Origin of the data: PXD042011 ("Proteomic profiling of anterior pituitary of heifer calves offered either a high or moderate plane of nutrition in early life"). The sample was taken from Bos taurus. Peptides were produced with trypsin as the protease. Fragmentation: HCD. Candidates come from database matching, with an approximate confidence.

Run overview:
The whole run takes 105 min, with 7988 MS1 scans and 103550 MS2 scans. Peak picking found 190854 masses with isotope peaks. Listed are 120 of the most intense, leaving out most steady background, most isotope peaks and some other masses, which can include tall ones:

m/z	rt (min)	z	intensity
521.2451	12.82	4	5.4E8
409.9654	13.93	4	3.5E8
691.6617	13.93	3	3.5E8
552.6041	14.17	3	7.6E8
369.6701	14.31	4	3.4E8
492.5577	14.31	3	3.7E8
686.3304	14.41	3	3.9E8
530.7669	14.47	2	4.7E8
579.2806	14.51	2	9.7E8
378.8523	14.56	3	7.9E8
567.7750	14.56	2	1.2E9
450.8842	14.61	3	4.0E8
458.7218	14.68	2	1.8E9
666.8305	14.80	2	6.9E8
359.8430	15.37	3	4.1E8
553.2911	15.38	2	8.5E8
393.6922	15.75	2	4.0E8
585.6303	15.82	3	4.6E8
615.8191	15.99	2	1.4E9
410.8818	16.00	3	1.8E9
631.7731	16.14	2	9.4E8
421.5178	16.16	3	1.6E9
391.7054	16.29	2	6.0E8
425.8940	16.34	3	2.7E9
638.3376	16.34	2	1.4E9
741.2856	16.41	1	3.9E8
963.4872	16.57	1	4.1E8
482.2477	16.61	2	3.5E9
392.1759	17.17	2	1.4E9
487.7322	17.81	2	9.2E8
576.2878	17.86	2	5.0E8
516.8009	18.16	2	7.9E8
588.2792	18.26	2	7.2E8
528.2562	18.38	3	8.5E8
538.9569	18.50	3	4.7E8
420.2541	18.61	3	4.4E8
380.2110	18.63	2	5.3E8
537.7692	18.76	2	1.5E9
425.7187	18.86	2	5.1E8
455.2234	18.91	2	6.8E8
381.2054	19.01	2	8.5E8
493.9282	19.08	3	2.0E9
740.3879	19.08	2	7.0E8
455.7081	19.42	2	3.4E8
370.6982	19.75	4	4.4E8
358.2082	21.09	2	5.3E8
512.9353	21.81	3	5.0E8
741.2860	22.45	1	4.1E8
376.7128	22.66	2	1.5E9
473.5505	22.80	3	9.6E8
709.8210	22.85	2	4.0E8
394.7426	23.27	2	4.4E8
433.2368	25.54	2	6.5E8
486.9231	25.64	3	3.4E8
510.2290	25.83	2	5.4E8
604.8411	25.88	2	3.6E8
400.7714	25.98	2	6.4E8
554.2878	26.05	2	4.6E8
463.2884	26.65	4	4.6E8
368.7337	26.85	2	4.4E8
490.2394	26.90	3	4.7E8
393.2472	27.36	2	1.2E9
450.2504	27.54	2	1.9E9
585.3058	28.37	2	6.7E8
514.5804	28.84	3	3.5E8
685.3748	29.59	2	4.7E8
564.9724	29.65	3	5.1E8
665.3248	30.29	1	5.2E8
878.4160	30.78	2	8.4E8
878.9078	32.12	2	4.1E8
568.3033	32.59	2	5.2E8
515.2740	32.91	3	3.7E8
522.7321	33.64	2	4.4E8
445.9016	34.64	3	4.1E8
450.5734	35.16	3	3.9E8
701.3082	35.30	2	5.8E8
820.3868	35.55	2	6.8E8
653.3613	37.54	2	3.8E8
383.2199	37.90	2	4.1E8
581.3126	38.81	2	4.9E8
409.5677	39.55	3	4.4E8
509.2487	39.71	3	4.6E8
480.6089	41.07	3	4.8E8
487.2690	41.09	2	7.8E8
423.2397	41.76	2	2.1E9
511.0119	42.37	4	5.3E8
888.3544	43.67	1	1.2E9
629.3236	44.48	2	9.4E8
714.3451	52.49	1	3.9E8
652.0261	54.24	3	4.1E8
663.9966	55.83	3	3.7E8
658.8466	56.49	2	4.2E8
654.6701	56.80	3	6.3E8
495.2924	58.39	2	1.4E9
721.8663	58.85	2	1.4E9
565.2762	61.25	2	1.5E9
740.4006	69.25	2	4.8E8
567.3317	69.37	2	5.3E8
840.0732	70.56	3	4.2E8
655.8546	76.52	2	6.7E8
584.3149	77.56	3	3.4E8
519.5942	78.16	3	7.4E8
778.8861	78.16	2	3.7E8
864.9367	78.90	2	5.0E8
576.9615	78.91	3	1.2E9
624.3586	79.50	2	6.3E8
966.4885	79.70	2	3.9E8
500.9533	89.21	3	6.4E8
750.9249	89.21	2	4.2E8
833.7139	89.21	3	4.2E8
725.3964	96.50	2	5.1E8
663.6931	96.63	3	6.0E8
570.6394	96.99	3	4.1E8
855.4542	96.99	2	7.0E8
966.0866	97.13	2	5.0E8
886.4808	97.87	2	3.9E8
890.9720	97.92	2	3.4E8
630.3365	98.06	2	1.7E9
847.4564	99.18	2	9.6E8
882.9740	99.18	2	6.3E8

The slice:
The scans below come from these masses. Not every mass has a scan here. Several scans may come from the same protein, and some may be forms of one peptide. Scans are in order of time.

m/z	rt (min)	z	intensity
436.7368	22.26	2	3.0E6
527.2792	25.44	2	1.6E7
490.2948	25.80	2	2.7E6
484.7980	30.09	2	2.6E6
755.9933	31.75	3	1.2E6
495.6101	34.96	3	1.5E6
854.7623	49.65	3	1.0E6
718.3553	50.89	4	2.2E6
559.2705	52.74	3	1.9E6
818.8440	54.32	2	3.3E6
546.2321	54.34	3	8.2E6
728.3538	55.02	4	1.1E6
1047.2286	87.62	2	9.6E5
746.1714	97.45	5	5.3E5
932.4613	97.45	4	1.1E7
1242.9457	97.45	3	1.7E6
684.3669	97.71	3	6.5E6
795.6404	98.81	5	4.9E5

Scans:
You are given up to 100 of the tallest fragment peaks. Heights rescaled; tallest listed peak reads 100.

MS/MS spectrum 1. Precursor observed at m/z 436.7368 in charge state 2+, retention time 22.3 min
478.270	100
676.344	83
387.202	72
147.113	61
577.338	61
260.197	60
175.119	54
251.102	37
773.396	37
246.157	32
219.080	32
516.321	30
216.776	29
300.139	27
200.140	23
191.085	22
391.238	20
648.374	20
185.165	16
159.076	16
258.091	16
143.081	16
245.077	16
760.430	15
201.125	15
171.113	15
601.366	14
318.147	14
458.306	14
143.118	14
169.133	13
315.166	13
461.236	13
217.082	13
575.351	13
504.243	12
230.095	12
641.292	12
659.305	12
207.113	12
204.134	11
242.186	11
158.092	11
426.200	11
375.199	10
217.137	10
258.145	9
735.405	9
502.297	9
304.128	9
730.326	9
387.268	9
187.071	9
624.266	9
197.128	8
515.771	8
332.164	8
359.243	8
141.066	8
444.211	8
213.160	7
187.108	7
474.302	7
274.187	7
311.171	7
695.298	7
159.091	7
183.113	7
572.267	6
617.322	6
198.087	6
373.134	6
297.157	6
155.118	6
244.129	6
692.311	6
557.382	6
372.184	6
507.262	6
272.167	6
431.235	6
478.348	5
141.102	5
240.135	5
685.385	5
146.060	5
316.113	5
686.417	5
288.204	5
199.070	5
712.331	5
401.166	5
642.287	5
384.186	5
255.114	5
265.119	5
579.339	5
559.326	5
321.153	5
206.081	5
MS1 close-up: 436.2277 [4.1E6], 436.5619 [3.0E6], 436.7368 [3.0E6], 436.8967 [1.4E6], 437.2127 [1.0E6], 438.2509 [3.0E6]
Fragment matches: 175.12 = y1 +R; 274.19 = y2 +V; 387.27 = y3 +L; 676.34 = y5 +C(+57.02)E; 773.40 = y6 +P; 387.20 = y6^2; 197.13 = b2 +VP; 158.09 = y1-NH3; 169.13 = a2
Proposed peptides:
1. VPC(+57.02)ELVR [99%]
Source protein: Insulin-like growth factor-binding protein 2 (IGFBP2, P13384)

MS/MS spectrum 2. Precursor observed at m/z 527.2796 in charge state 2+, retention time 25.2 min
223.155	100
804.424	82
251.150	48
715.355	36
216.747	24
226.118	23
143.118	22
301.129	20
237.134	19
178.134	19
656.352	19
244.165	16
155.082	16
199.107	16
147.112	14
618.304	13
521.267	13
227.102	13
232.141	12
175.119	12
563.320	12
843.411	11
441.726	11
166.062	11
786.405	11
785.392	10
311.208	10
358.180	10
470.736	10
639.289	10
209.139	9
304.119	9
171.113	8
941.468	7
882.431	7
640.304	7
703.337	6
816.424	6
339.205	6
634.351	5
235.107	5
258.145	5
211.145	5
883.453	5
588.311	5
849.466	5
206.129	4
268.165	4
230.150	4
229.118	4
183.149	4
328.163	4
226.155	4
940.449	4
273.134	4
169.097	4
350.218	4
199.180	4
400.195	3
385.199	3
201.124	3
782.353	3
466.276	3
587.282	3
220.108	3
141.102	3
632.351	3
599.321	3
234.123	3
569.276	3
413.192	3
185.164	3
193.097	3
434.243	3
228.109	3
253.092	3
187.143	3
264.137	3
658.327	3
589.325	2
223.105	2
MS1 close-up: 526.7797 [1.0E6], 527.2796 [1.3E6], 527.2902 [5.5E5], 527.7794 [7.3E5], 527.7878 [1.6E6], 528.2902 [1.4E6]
Fragment matches: 175.12 = y1 +R; 232.14 = y2 +G; 618.30 = y6; 715.36 = y7 +P; 358.18 = y7^2; 786.41 = y8 +A; 843.41 = y9 +G; 470.74 = y10^2 +P; 211.15 = b2 +IP; 268.17 = b3 +G; 339.21 = b4 +A; 183.15 = a2; 311.21 = a4
Proposed peptides:
1. IPGAPPASMGR [99%]
Source protein: Rab GDP dissociation inhibitor beta (GDI2, P50397)

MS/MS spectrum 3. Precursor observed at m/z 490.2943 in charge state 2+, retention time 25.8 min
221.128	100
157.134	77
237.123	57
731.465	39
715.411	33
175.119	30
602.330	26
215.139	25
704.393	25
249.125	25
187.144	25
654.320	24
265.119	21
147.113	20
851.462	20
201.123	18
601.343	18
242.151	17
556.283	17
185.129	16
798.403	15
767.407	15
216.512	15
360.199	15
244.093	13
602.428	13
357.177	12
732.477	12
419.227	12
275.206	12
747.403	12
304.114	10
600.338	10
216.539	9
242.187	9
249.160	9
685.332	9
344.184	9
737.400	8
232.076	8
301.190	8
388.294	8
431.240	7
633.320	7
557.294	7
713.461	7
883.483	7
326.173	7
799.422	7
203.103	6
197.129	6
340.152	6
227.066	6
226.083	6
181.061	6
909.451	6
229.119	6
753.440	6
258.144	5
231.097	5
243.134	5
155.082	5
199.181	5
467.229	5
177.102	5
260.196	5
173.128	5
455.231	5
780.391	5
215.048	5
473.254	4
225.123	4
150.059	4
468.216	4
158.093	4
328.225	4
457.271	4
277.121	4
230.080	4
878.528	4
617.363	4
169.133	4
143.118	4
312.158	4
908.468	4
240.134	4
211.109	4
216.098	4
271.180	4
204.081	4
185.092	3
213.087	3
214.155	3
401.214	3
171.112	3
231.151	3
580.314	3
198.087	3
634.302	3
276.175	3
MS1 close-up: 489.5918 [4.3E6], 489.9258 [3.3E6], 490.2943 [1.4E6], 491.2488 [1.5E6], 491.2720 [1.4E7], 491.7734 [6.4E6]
Fragment matches: 147.11 = y1 +K; 275.21 = y2 +K; 388.29 = y3 +I; 602.43 = y5 +TI; 731.47 = y6 +E; 878.53 = y7 +F; 249.13 = b2 +TF; 713.46 = y6-H2O; 221.13 = a2
Proposed peptides:
1. TFETIIKK [99%]
Source protein: Interferon-induced GTP-binding protein Mx1 (MX1, P79135)

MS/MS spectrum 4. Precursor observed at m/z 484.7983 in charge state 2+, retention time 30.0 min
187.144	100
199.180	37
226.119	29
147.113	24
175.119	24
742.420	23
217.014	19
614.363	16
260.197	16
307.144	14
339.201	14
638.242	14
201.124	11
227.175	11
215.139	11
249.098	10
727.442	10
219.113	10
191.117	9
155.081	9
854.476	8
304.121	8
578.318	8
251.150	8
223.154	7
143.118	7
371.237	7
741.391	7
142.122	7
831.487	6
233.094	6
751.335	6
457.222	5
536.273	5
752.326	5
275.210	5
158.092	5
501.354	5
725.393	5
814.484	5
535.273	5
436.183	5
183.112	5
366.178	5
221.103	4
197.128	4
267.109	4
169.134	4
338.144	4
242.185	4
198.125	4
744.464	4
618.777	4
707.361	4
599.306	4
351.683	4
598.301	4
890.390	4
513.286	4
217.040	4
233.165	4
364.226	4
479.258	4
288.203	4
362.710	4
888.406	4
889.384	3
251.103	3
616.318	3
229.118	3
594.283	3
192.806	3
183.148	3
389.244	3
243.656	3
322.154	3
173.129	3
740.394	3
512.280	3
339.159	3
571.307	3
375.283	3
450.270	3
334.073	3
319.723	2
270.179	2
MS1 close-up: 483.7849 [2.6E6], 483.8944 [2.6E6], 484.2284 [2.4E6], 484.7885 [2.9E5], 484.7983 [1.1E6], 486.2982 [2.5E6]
Fragment matches: 175.12 = y1 +R; 288.20 = y2 +I; 243.66 = y4^2 +PT; 614.36 = y6 +GA; 742.42 = y7 +Q; 227.18 = b2 +LI; 158.09 = y1-NH3; 371.24 = y3-H2O; 725.39 = y7-NH3; 362.71 = y7-H2O^2; 199.18 = a2; 226.12 = int. GAP
Proposed peptides:
1. LIQGAPTIR [98%]
Source protein: Insulin-like growth factor-binding protein 2 (IGFBP2, P13384)

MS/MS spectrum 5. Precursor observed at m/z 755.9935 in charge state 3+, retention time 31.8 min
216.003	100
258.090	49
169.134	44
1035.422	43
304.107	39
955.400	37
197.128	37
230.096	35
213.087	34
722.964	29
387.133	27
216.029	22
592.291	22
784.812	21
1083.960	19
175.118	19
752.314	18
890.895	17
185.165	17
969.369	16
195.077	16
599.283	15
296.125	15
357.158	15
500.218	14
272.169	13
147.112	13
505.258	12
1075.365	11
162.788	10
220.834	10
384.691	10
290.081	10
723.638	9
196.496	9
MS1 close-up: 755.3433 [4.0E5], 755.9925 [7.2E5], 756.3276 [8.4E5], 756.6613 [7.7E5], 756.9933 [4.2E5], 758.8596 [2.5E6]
Against scan 1, this peptide measures about 1393.50 Da heavier. Recurring here: that scan's b2 and y1. Moved by the same mass, divided by the ion's charge: scan 1's y6^2 to 1083.96 (y18^2 here).
Fragment matches: 175.12 = y1 +R; 505.26 = y4 +VC(+57.02)A; 592.29 = y5 +S; 752.31 = y6 +C(+57.02); 969.37 = y8 +GC(+57.02); 784.81 = y13^2; 890.90 = y15^2 +LV; 955.40 = y16^2 +E; 1035.42 = y17^2 +C(+57.02); 1083.96 = y18^2 +P; 722.96 = y18^3; 197.13 = b2 +VP; 357.16 = b3 +C(+57.02); 599.28 = b5 +EL; 169.13 = a2; 230.10 = int. PC(+57.02)-CO; 258.09 = int. PC(+57.02); 290.08 = int. C(+57.02)E; 387.13 = int. PC(+57.02)E; 500.22 = int. PC(+57.02)EL
Proposed peptides:
1. VPC(+57.02)ELVREPGC(+57.02)GC(+57.02)C(+57.02)SVC(+57.02)AR [99%]
Source protein: Insulin-like growth factor-binding protein 2 (IGFBP2, P13384)

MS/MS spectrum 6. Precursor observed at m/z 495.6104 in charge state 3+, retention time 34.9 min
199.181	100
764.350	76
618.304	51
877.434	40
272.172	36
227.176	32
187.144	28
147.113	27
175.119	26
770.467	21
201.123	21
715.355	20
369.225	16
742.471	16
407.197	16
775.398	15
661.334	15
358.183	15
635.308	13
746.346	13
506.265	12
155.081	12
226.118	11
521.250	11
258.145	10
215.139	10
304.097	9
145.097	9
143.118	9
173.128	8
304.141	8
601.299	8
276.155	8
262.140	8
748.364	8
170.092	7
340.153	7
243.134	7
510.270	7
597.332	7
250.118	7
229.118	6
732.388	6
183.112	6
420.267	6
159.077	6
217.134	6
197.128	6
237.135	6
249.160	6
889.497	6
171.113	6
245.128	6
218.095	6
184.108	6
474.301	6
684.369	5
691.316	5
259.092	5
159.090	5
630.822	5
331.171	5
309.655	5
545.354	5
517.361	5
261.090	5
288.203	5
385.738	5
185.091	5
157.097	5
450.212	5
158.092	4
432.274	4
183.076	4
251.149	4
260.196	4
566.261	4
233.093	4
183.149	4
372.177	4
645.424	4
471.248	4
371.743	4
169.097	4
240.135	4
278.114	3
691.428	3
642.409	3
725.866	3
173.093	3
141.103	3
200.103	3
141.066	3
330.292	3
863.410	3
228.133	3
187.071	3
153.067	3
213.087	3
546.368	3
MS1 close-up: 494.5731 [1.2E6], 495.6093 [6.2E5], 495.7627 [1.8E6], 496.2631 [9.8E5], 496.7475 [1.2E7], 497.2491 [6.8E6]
Against scan 2, this peptide measures about 431.26 Da heavier. The peaks in common include scan 2's y1, y6, y7 and y7^2. Shifted by that mass: scan 2's b2 to 642.41 (b5 here), b4 to 770.47 (b7 here).
Fragment matches: 175.12 = y1 +R; 450.21 = y4 +SMG; 521.25 = y5 +A; 618.30 = y6 +P; 309.66 = y6^2; 715.36 = y7 +P; 358.18 = y7^2; 432.27 = b3 +RFK; 545.35 = b4 +I; 642.41 = b5 +P; 770.47 = b7 +GA; 385.74 = b7^2; 158.09 = y1-NH3; 517.36 = a4; 742.47 = a7
Proposed peptides:
1. RFKIPGAPPASMGR [99%]
Source protein: Rab GDP dissociation inhibitor beta (GDI2, P50397)

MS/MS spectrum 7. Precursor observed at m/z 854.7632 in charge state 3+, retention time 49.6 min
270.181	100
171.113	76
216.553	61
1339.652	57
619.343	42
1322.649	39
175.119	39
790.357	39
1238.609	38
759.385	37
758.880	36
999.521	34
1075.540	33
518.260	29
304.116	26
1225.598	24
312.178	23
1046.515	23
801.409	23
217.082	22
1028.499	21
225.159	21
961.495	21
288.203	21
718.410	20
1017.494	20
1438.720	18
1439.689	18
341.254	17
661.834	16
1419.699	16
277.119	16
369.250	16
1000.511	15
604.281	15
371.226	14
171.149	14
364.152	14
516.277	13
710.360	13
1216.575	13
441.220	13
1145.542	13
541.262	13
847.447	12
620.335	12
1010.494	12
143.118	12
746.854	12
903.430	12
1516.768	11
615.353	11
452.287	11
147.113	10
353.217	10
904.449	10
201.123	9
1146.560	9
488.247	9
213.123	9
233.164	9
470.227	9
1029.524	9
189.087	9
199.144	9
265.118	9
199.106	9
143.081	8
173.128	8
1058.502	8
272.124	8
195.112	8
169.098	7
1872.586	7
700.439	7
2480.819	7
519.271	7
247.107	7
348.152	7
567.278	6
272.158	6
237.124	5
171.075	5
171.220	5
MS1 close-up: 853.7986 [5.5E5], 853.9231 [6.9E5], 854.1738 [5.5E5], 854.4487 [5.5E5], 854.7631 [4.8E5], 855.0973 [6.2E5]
Fragment matches: 147.11 = y1 +K; 801.41 = y8; 999.52 = y10 +PT; 1225.60 = y12 +PE; 1322.65 = y13 +P; 661.83 = y13^2; 1419.70 = y14 +P; 710.36 = y14^2; 1516.77 = y15 +P; 758.88 = y15^2; 904.45 = b9; 1046.52 = b11 +AA; 1216.58 = y25-NH3^2; 488.25 = b5-H2O; 1028.50 = b11-H2O; 233.16 = a2; 272.12 = int. EAA; 470.23 = int. PATEA; 518.26 = int. PPPPE; 541.26 = int. PATEAA; 567.28 = int. PTPAAE; 759.39 = y15^2 M+1
Proposed peptides:
1. LFGSTPATEAAPPPPEPTPAAEASQK [90%]
Source protein: Rab-like protein 6 (RABL6, Q08DA0)
Probable co-eluting peptide: VAVVTYNNEVTTEIR, charge 2, m/z 854.45; its peaks: 171.11 = b2; 175.12 = y1; 270.18 = b3; 288.20 = y2; 369.25 = b4; 619.34 = y5; 718.41 = y6; 847.45 = y7; 961.50 = y8; 1075.54 = y9; 1238.61 = y10; 1339.65 = y11; 1438.72 = y12

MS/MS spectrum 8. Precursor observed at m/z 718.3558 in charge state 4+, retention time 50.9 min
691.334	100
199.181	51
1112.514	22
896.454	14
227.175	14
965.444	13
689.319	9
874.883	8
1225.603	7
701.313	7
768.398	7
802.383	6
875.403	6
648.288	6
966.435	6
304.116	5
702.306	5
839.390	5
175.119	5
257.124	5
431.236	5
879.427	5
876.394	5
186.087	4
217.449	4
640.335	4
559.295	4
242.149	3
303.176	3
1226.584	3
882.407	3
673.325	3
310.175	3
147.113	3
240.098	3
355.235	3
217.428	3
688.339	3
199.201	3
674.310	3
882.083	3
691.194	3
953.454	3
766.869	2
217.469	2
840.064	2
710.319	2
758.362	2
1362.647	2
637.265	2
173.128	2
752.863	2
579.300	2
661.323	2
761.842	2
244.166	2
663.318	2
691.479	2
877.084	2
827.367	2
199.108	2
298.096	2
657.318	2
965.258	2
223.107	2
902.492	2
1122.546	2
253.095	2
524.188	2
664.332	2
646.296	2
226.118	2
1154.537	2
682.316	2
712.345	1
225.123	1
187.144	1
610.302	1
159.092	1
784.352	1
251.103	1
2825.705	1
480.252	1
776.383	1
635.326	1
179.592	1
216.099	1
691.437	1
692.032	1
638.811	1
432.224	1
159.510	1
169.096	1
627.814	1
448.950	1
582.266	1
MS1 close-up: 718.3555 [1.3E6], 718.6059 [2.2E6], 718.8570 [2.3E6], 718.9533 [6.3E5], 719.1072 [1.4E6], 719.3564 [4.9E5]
Fragment matches: 175.12 = y1 +R; 303.18 = y3 +GA; 431.24 = y4 +Q; 559.30 = y5 +Q; 688.34 = y6 +E; 802.38 = y7 +N; 965.44 = y8 +Y; 1112.51 = y9 +F; 1225.60 = y10 +L; 1362.65 = y11 +H; 761.84 = y12^2 +C(+57.02); 874.88 = y14^2 +PE; 839.39 = y22^3; 882.08 = y23^3 +Q; 227.18 = b2 +LI; 355.24 = b3 +Q; 673.33 = y11-NH3^2; 199.18 = a2; 226.12 = int. GAP; 257.12 = int. QGA
Proposed peptides:
1. LIQGAPTIRGDPEC(+57.02)HLFYNEQQGAR [99%]
Source protein: Insulin-like growth factor-binding protein 2 (IGFBP2, P13384)

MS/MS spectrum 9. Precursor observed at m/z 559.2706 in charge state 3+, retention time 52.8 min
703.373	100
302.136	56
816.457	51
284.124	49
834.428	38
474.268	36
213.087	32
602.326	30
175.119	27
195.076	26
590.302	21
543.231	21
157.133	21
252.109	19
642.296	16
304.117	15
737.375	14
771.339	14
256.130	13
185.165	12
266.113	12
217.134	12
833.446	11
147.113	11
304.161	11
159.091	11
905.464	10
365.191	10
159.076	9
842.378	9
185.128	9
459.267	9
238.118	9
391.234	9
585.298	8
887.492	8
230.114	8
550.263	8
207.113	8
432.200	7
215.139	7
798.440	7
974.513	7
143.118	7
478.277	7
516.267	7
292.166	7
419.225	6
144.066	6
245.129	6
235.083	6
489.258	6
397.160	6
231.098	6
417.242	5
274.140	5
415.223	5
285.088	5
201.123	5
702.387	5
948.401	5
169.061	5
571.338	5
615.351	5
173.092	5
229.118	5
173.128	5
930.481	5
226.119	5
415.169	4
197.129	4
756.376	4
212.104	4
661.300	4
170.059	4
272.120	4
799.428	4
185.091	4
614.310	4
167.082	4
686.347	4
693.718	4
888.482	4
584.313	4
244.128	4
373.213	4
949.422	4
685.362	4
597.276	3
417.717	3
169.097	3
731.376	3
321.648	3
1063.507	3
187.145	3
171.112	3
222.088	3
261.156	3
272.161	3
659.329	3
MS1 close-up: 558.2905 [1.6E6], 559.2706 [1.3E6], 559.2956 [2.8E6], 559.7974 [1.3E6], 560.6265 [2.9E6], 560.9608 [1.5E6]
Fragment matches: 175.12 = y1 +R; 489.26 = y3 +WQ; 245.13 = y3^2; 590.30 = y4 +T; 737.38 = y5 +F; 834.43 = y6 +P; 417.72 = y6^2; 905.46 = y7 +A; 252.11 = b2 +HN; 415.17 = b3 +Y; 543.23 = b4 +Q; 272.12 = b4^2; 642.30 = b5 +V; 321.65 = b5^2; 771.34 = b6 +E; 842.38 = b7 +A; 235.08 = b2-NH3; 397.16 = b3-H2O; 159.09 = immonium W
Proposed peptides:
1. HNYQVEAPFTWQR [95%]
Source protein: BoLa class II histocompatibility antigen, DQB*0101 beta chain (BoLA-DQB, Q9TVC8)

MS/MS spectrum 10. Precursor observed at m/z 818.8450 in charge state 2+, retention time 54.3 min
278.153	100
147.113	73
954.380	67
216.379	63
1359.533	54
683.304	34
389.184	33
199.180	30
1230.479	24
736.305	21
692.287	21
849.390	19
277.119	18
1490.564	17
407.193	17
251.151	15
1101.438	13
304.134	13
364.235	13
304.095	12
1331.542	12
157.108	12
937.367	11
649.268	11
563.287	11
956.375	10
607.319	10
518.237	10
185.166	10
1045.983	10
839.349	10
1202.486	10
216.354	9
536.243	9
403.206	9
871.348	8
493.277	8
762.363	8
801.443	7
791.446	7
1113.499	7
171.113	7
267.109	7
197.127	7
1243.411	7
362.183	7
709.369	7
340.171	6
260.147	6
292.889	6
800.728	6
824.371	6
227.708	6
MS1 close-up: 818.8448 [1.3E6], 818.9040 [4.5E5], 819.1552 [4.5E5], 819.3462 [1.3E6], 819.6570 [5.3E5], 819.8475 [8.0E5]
Fragment matches: 147.11 = y1 +K; 278.15 = y2 +M; 407.19 = y3 +E; 536.24 = y4 +E; 683.30 = y5 +F; 692.29 = b6; 839.35 = b7 +F; 954.38 = b8 +D; 1101.44 = b9 +F; 1230.48 = b10 +E; 1359.53 = b11 +E; 1490.56 = b12 +M; 389.18 = y3-H2O; 518.24 = y4-H2O; 1331.54 = y11-H2O; 937.37 = b8-NH3; 1202.49 = a10; 277.12 = int. EF
Proposed peptides:
1. RMMGSEFDFEEMK [99%]
Source protein: Rab GDP dissociation inhibitor beta (GDI2, P50397)

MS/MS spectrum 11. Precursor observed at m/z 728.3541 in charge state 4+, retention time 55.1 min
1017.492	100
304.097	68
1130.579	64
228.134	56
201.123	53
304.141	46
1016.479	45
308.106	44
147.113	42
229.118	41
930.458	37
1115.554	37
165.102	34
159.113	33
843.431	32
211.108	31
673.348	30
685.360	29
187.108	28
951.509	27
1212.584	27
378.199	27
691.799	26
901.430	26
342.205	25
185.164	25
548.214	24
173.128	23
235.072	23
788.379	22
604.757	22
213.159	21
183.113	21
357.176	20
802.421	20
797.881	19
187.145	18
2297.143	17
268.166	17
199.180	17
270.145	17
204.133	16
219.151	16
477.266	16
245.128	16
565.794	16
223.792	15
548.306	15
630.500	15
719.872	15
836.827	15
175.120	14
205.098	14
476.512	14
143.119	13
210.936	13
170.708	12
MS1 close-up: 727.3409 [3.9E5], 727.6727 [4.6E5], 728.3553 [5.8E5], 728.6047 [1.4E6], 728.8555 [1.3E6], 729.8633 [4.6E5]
Fragment matches: 147.11 = y1 +K; 378.20 = y4 +SGS; 477.27 = y5 +V; 548.31 = y6 +A; 685.36 = y7 +H; 843.43 = y9 +GT; 930.46 = y10 +S; 1017.49 = y11 +S; 1130.58 = y12 +L; 565.79 = y12^2; 802.42 = y17^2; 308.11 = b2 +FC(+57.02); 548.21 = b8^2; 604.76 = b9^2 +I; 788.38 = b21^3
Proposed peptides:
1. FC(+57.02)KYEHDDIVSTVSVLSSGTHAVSGSK [99%]
Source protein: Methylosome protein WDR77 (WDR77, Q5E9I7)

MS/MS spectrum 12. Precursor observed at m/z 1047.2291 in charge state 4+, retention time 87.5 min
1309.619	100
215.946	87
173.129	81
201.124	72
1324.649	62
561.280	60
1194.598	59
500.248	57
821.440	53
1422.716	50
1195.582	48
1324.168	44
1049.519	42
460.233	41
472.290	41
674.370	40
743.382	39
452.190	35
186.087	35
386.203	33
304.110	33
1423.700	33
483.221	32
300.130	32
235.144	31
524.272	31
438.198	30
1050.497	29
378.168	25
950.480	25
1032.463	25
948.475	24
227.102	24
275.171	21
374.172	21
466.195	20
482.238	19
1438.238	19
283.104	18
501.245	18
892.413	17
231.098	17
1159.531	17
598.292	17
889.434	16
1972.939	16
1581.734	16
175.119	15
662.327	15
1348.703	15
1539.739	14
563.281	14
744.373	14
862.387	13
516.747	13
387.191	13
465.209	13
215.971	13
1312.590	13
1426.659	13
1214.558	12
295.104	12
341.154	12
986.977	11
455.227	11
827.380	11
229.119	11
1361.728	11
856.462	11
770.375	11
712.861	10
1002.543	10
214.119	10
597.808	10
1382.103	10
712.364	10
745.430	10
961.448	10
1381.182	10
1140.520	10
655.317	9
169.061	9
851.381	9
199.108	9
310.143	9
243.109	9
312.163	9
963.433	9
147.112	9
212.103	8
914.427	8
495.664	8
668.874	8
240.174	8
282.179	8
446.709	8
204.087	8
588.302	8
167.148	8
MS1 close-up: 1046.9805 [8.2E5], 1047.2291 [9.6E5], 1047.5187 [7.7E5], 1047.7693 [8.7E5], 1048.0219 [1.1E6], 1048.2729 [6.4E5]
Fragment matches: 175.12 = y1 +R; 1195.58 = y10; 598.29 = y10^2; 1309.62 = y11 +N; 655.32 = y11^2; 1312.59 = y22^2; 304.11 = b3 +SDT; 1159.53 = y20-H2O^2; 1324.65 = b12-H2O
Proposed peptides:
1. SDTSGHFERLLVSMC(+57.02)QGNRDENQNVNHQLAQEDAQR selected as M+2 [15%]
2. SDTSGHFERLLVSMC(+57.02)QGNRDEN(+0.98)QNVNHQLAQEDAQR selected as M+1 [15%]
3. SDTSGHFERLLVSMC(+57.02)QGN(+0.98)RDENQNVNHQLAQEDAQR selected as M+1 [15%]
4. SDTSGHFERLLVSMC(+57.02)QGNRDENQN(+0.98)VNHQLAQEDAQR selected as M+1 [5%]
A deamidated peptide is hard to tell from a heavier isotope of the unmodified one.
Source protein: Annexin A7 (ANXA7, P20072), if the peptide is right

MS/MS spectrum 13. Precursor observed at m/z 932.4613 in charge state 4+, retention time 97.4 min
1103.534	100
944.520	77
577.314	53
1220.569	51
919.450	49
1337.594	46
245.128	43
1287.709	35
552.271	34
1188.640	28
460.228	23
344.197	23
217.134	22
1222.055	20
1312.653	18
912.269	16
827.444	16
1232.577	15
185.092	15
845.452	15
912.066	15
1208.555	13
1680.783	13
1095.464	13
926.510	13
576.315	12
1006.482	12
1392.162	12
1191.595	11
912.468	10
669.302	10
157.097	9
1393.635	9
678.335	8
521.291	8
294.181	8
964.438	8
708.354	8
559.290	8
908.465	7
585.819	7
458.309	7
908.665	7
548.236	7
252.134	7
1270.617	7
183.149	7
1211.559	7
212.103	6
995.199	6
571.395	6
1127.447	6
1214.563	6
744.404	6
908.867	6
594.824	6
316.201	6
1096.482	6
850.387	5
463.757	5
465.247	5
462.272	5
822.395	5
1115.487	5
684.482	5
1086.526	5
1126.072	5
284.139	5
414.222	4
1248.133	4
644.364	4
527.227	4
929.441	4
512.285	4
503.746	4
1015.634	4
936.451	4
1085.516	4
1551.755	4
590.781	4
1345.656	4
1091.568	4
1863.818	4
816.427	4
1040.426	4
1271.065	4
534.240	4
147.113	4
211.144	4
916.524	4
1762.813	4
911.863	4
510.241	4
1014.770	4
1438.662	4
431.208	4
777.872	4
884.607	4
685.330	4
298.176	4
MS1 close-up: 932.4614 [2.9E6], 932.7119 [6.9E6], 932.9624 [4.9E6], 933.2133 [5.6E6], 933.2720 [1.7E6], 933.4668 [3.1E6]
Fragment matches: 147.11 = y1 +K; 294.18 = y2 +F; 577.31 = y4 +PW; 708.35 = y5 +M; 822.40 = y6 +N; 919.45 = y7 +P; 460.23 = y7^2; 1006.48 = y8 +S; 503.75 = y8^2; 1103.53 = y9 +P; 552.27 = y9^2; 1232.58 = y10 +E; 1345.66 = y11 +L; 1115.49 = y19^2; 1220.57 = y21^2 +PI; 1392.16 = y24^2 +PFV; 462.27 = b4; 576.32 = b5 +N; 744.40 = b7 +PA; 845.45 = b8 +T; 944.52 = b9 +V; 521.29 = b10^2 +P; 1188.64 = b11 +F; 594.82 = b11^2; 1287.71 = b12 +V; 644.36 = b12^2; 1126.07 = b21^2; 1191.60 = b22^2 +M; 1248.13 = b23^2 +L; 1312.65 = b24^2 +E; 1085.52 = y9-H2O; 1214.56 = y10-H2O; 1211.56 = y21-H2O^2; 559.29 = b5-NH3; 827.44 = b8-H2O; 414.22 = b8-H2O^2; 926.51 = b9-H2O; 463.76 = b9-H2O^2; 512.29 = b10-H2O^2; 585.82 = b11-H2O^2; 916.52 = a9; 157.10 = int. PS-CO; 183.15 = int. PI-CO; 185.09 = int. PS; 211.14 = int. PI; 212.10 = int. NP; 217.13 = int. PF-CO; 245.13 = int. PF; 284.14 = int. PW; 298.18 = int. TVP; 344.20 = int. VPF; 431.21 = int. PWF; 527.23 = int. PSPNM; 678.34 = int. PISGWH; 1086.53 = y9-H2O M+1
Proposed peptides:
1. KIGYNPATVPFVPISGWHGDNMLEPSPNMPWFK [99%]
Source protein: Elongation factor 1-alpha 2 (EEF1A2, Q32PH8)

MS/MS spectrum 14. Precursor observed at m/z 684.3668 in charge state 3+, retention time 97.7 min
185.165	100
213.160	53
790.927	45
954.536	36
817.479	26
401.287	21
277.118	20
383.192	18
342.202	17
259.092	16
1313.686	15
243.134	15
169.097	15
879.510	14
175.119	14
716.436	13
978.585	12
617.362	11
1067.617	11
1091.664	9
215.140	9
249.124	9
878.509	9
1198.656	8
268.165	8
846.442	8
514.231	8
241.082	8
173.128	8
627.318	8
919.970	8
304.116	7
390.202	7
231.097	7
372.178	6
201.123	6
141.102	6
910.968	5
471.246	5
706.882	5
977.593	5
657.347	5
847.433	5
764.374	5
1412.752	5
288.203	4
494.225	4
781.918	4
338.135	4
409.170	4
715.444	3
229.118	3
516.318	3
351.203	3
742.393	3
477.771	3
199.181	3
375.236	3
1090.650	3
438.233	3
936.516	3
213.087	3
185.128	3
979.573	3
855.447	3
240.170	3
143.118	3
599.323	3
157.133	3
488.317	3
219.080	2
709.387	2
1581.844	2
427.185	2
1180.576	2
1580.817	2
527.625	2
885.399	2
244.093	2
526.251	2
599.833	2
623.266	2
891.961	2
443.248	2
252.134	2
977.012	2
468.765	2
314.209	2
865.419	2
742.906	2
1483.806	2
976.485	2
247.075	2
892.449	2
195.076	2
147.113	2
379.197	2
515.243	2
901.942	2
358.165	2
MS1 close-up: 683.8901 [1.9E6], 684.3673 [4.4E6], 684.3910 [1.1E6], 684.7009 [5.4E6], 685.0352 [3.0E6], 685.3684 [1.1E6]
Fragment matches: 175.12 = y1 +R; 288.20 = y2 +I; 401.29 = y3 +I; 516.32 = y4 +D; 617.36 = y5 +T; 716.44 = y6 +V; 817.48 = y7 +T; 954.54 = y8 +H; 477.77 = y8^2; 1067.62 = y9 +L; 1198.66 = y10 +M; 599.83 = y10^2; 1313.69 = y11 +D; 657.35 = y11^2; 1412.75 = y12 +V; 706.88 = y12^2; 1483.81 = y13 +A; 742.39 = y13^2; 790.93 = y14^2 +P; 855.45 = y15^2 +E; 919.97 = y16^2 +E; 213.16 = b2 +VL; 342.20 = b3 +E; 471.25 = b4 +E; 468.77 = y8-H2O^2; 781.92 = y14-H2O^2; 846.44 = y15-H2O^2; 910.97 = y16-H2O^2; 185.17 = a2; 314.21 = a3; 443.25 = a4; 141.10 = int. PA-CO; 169.10 = int. PA; 173.13 = int. TV-CO; 201.12 = int. TV; 215.14 = int. LE-CO; 219.08 = int. DM-CO; 229.12 = int. DI; 231.10 = int. EE-CO; 241.08 = int. EE-H2O; 243.13 = int. LE; 247.08 = int. DM; 259.09 = int. EE; 268.17 = int. PAV; 372.18 = int. LEE; 383.19 = int. PAVD; 427.19 = int. EEPA; 514.23 = int. PAVDM; 627.32 = int. PAVDML
Proposed peptides:
1. VLEEPAVDMLHTVTDIIR [99%]
Source protein: Interferon-induced GTP-binding protein Mx1 (MX1, P79135)
Probable co-eluting peptide: FEIVYNLLSLR, charge 2, m/z 683.89; its peaks: 277.12 = b2; 375.24 = y3; 390.20 = b3; 488.32 = y4; 715.44 = y6; 878.51 = y7

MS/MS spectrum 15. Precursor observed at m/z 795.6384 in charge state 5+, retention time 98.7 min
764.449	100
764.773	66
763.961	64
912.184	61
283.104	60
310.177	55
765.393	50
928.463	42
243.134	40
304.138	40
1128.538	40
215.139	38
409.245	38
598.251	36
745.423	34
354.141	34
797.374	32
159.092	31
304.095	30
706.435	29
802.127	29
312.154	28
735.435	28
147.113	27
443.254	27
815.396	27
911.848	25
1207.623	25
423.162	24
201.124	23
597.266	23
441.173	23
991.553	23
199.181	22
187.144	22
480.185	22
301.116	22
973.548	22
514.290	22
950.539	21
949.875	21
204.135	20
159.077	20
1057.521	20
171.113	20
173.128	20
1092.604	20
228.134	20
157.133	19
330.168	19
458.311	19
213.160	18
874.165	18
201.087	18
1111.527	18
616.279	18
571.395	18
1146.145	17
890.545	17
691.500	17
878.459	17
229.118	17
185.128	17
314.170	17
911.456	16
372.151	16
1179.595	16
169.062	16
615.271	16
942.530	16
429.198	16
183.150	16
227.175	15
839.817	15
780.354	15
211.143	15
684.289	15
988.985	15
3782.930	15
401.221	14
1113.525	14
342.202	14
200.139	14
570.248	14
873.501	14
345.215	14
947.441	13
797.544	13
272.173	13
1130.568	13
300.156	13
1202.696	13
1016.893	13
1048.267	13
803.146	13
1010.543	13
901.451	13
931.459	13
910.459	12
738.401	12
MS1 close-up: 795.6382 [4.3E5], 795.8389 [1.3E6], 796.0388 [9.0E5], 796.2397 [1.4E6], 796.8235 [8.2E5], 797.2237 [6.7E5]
Fragment matches: 147.11 = y1 +K; 310.18 = y2 +Y; 409.25 = y3 +V; 763.96 = y12^2; 1146.15 = y19^2; 764.45 = y19^3; 1202.70 = y20^2 +L; 802.13 = y20^3; 839.82 = y21^3 +I; 873.50 = y22^3 +T; 911.85 = y23^3 +D; 301.12 = b3 +EGN; 372.15 = b4 +A; 615.27 = b7 +SGV; 815.40 = b9 +SL; 928.46 = b10 +L; 1057.52 = b11 +E; 1128.54 = b12 +A; 878.46 = b25^3; 169.06 = b2-H2O; 283.10 = b3-H2O; 354.14 = b4-H2O; 441.17 = b5-H2O; 597.27 = b7-H2O; 598.25 = b7-NH3; 684.29 = b8-H2O; 797.37 = b9-H2O; 910.46 = b10-H2O; 911.46 = b10-NH3; 1111.53 = b12-NH3; 159.08 = a2; 300.16 = int. ALD; 312.15 = int. LDT-H2O; 314.17 = int. LEA; 330.17 = int. LDT; 429.20 = int. EALD; 912.18 = y23^3 M+1
Proposed peptides:
1. EGNASGVSLLEALDTILPPTRPTDK(+57.02)PLRLPLQDVYK [25%]
Source protein: Elongation factor 1-alpha 2 (EEF1A2, Q32PH8), if the peptide is right

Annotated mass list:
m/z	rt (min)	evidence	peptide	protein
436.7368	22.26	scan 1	VPC(+57.02)ELVR	IGFBP2
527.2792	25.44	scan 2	IPGAPPASMGR	GDI2
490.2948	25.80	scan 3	TFETIIKK	MX1
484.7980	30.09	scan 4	LIQGAPTIR	IGFBP2
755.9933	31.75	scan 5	VPC(+57.02)ELVREPGC(+57.02)GC(+57.02)C(+57.02)SVC(+57.02)AR	IGFBP2
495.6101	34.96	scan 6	RFKIPGAPPASMGR	GDI2
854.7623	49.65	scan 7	LFGSTPATEAAPPPPEPTPAAEASQK	RABL6
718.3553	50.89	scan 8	LIQGAPTIRGDPEC(+57.02)HLFYNEQQGAR	IGFBP2
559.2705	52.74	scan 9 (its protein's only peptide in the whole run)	HNYQVEAPFTWQR	BoLA-DQB (rests on one peptide)
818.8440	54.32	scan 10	RMMGSEFDFEEMK	GDI2
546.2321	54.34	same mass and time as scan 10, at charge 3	RMMGSEFDFEEMK	GDI2
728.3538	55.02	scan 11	FC(+57.02)KYEHDDIVSTVSVLSSGTHAVSGSK	WDR77
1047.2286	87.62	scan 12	SDTSGHFERLLVSMC(+57.02)QGNRDENQNVNHQLAQEDAQR selected as M+2 (only a guess)	ANXA7, if the peptide is right
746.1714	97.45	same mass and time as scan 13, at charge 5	KIGYNPATVPFVPISGWHGDNMLEPSPNMPWFK	EEF1A2
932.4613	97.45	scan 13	KIGYNPATVPFVPISGWHGDNMLEPSPNMPWFK	EEF1A2
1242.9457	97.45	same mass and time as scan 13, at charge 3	KIGYNPATVPFVPISGWHGDNMLEPSPNMPWFK	EEF1A2
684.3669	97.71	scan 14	VLEEPAVDMLHTVTDIIR	MX1
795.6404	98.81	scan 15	EGNASGVSLLEALDTILPPTRPTDK(+57.02)PLRLPLQDVYK (only a guess)	EEF1A2, if the peptide is right

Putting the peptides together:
- Scans 1, 4, 5 and 8: 4 peptides of Insulin-like growth factor-binding protein 2 (IGFBP2, P13384). These scans cover residues 66-84 and 285-309 of its 317 residues.
- Scans 2, 6 and 10: 3 peptides of Rab GDP dissociation inhibitor beta (GDI2, P50397). These scans cover residues 55-68 and 423-435 of its 445 residues.
- Scans 3 and 14: 2 peptides of Interferon-induced GTP-binding protein Mx1 (MX1, P79135). These scans cover residues 442-449 and 453-470 of its 648 residues.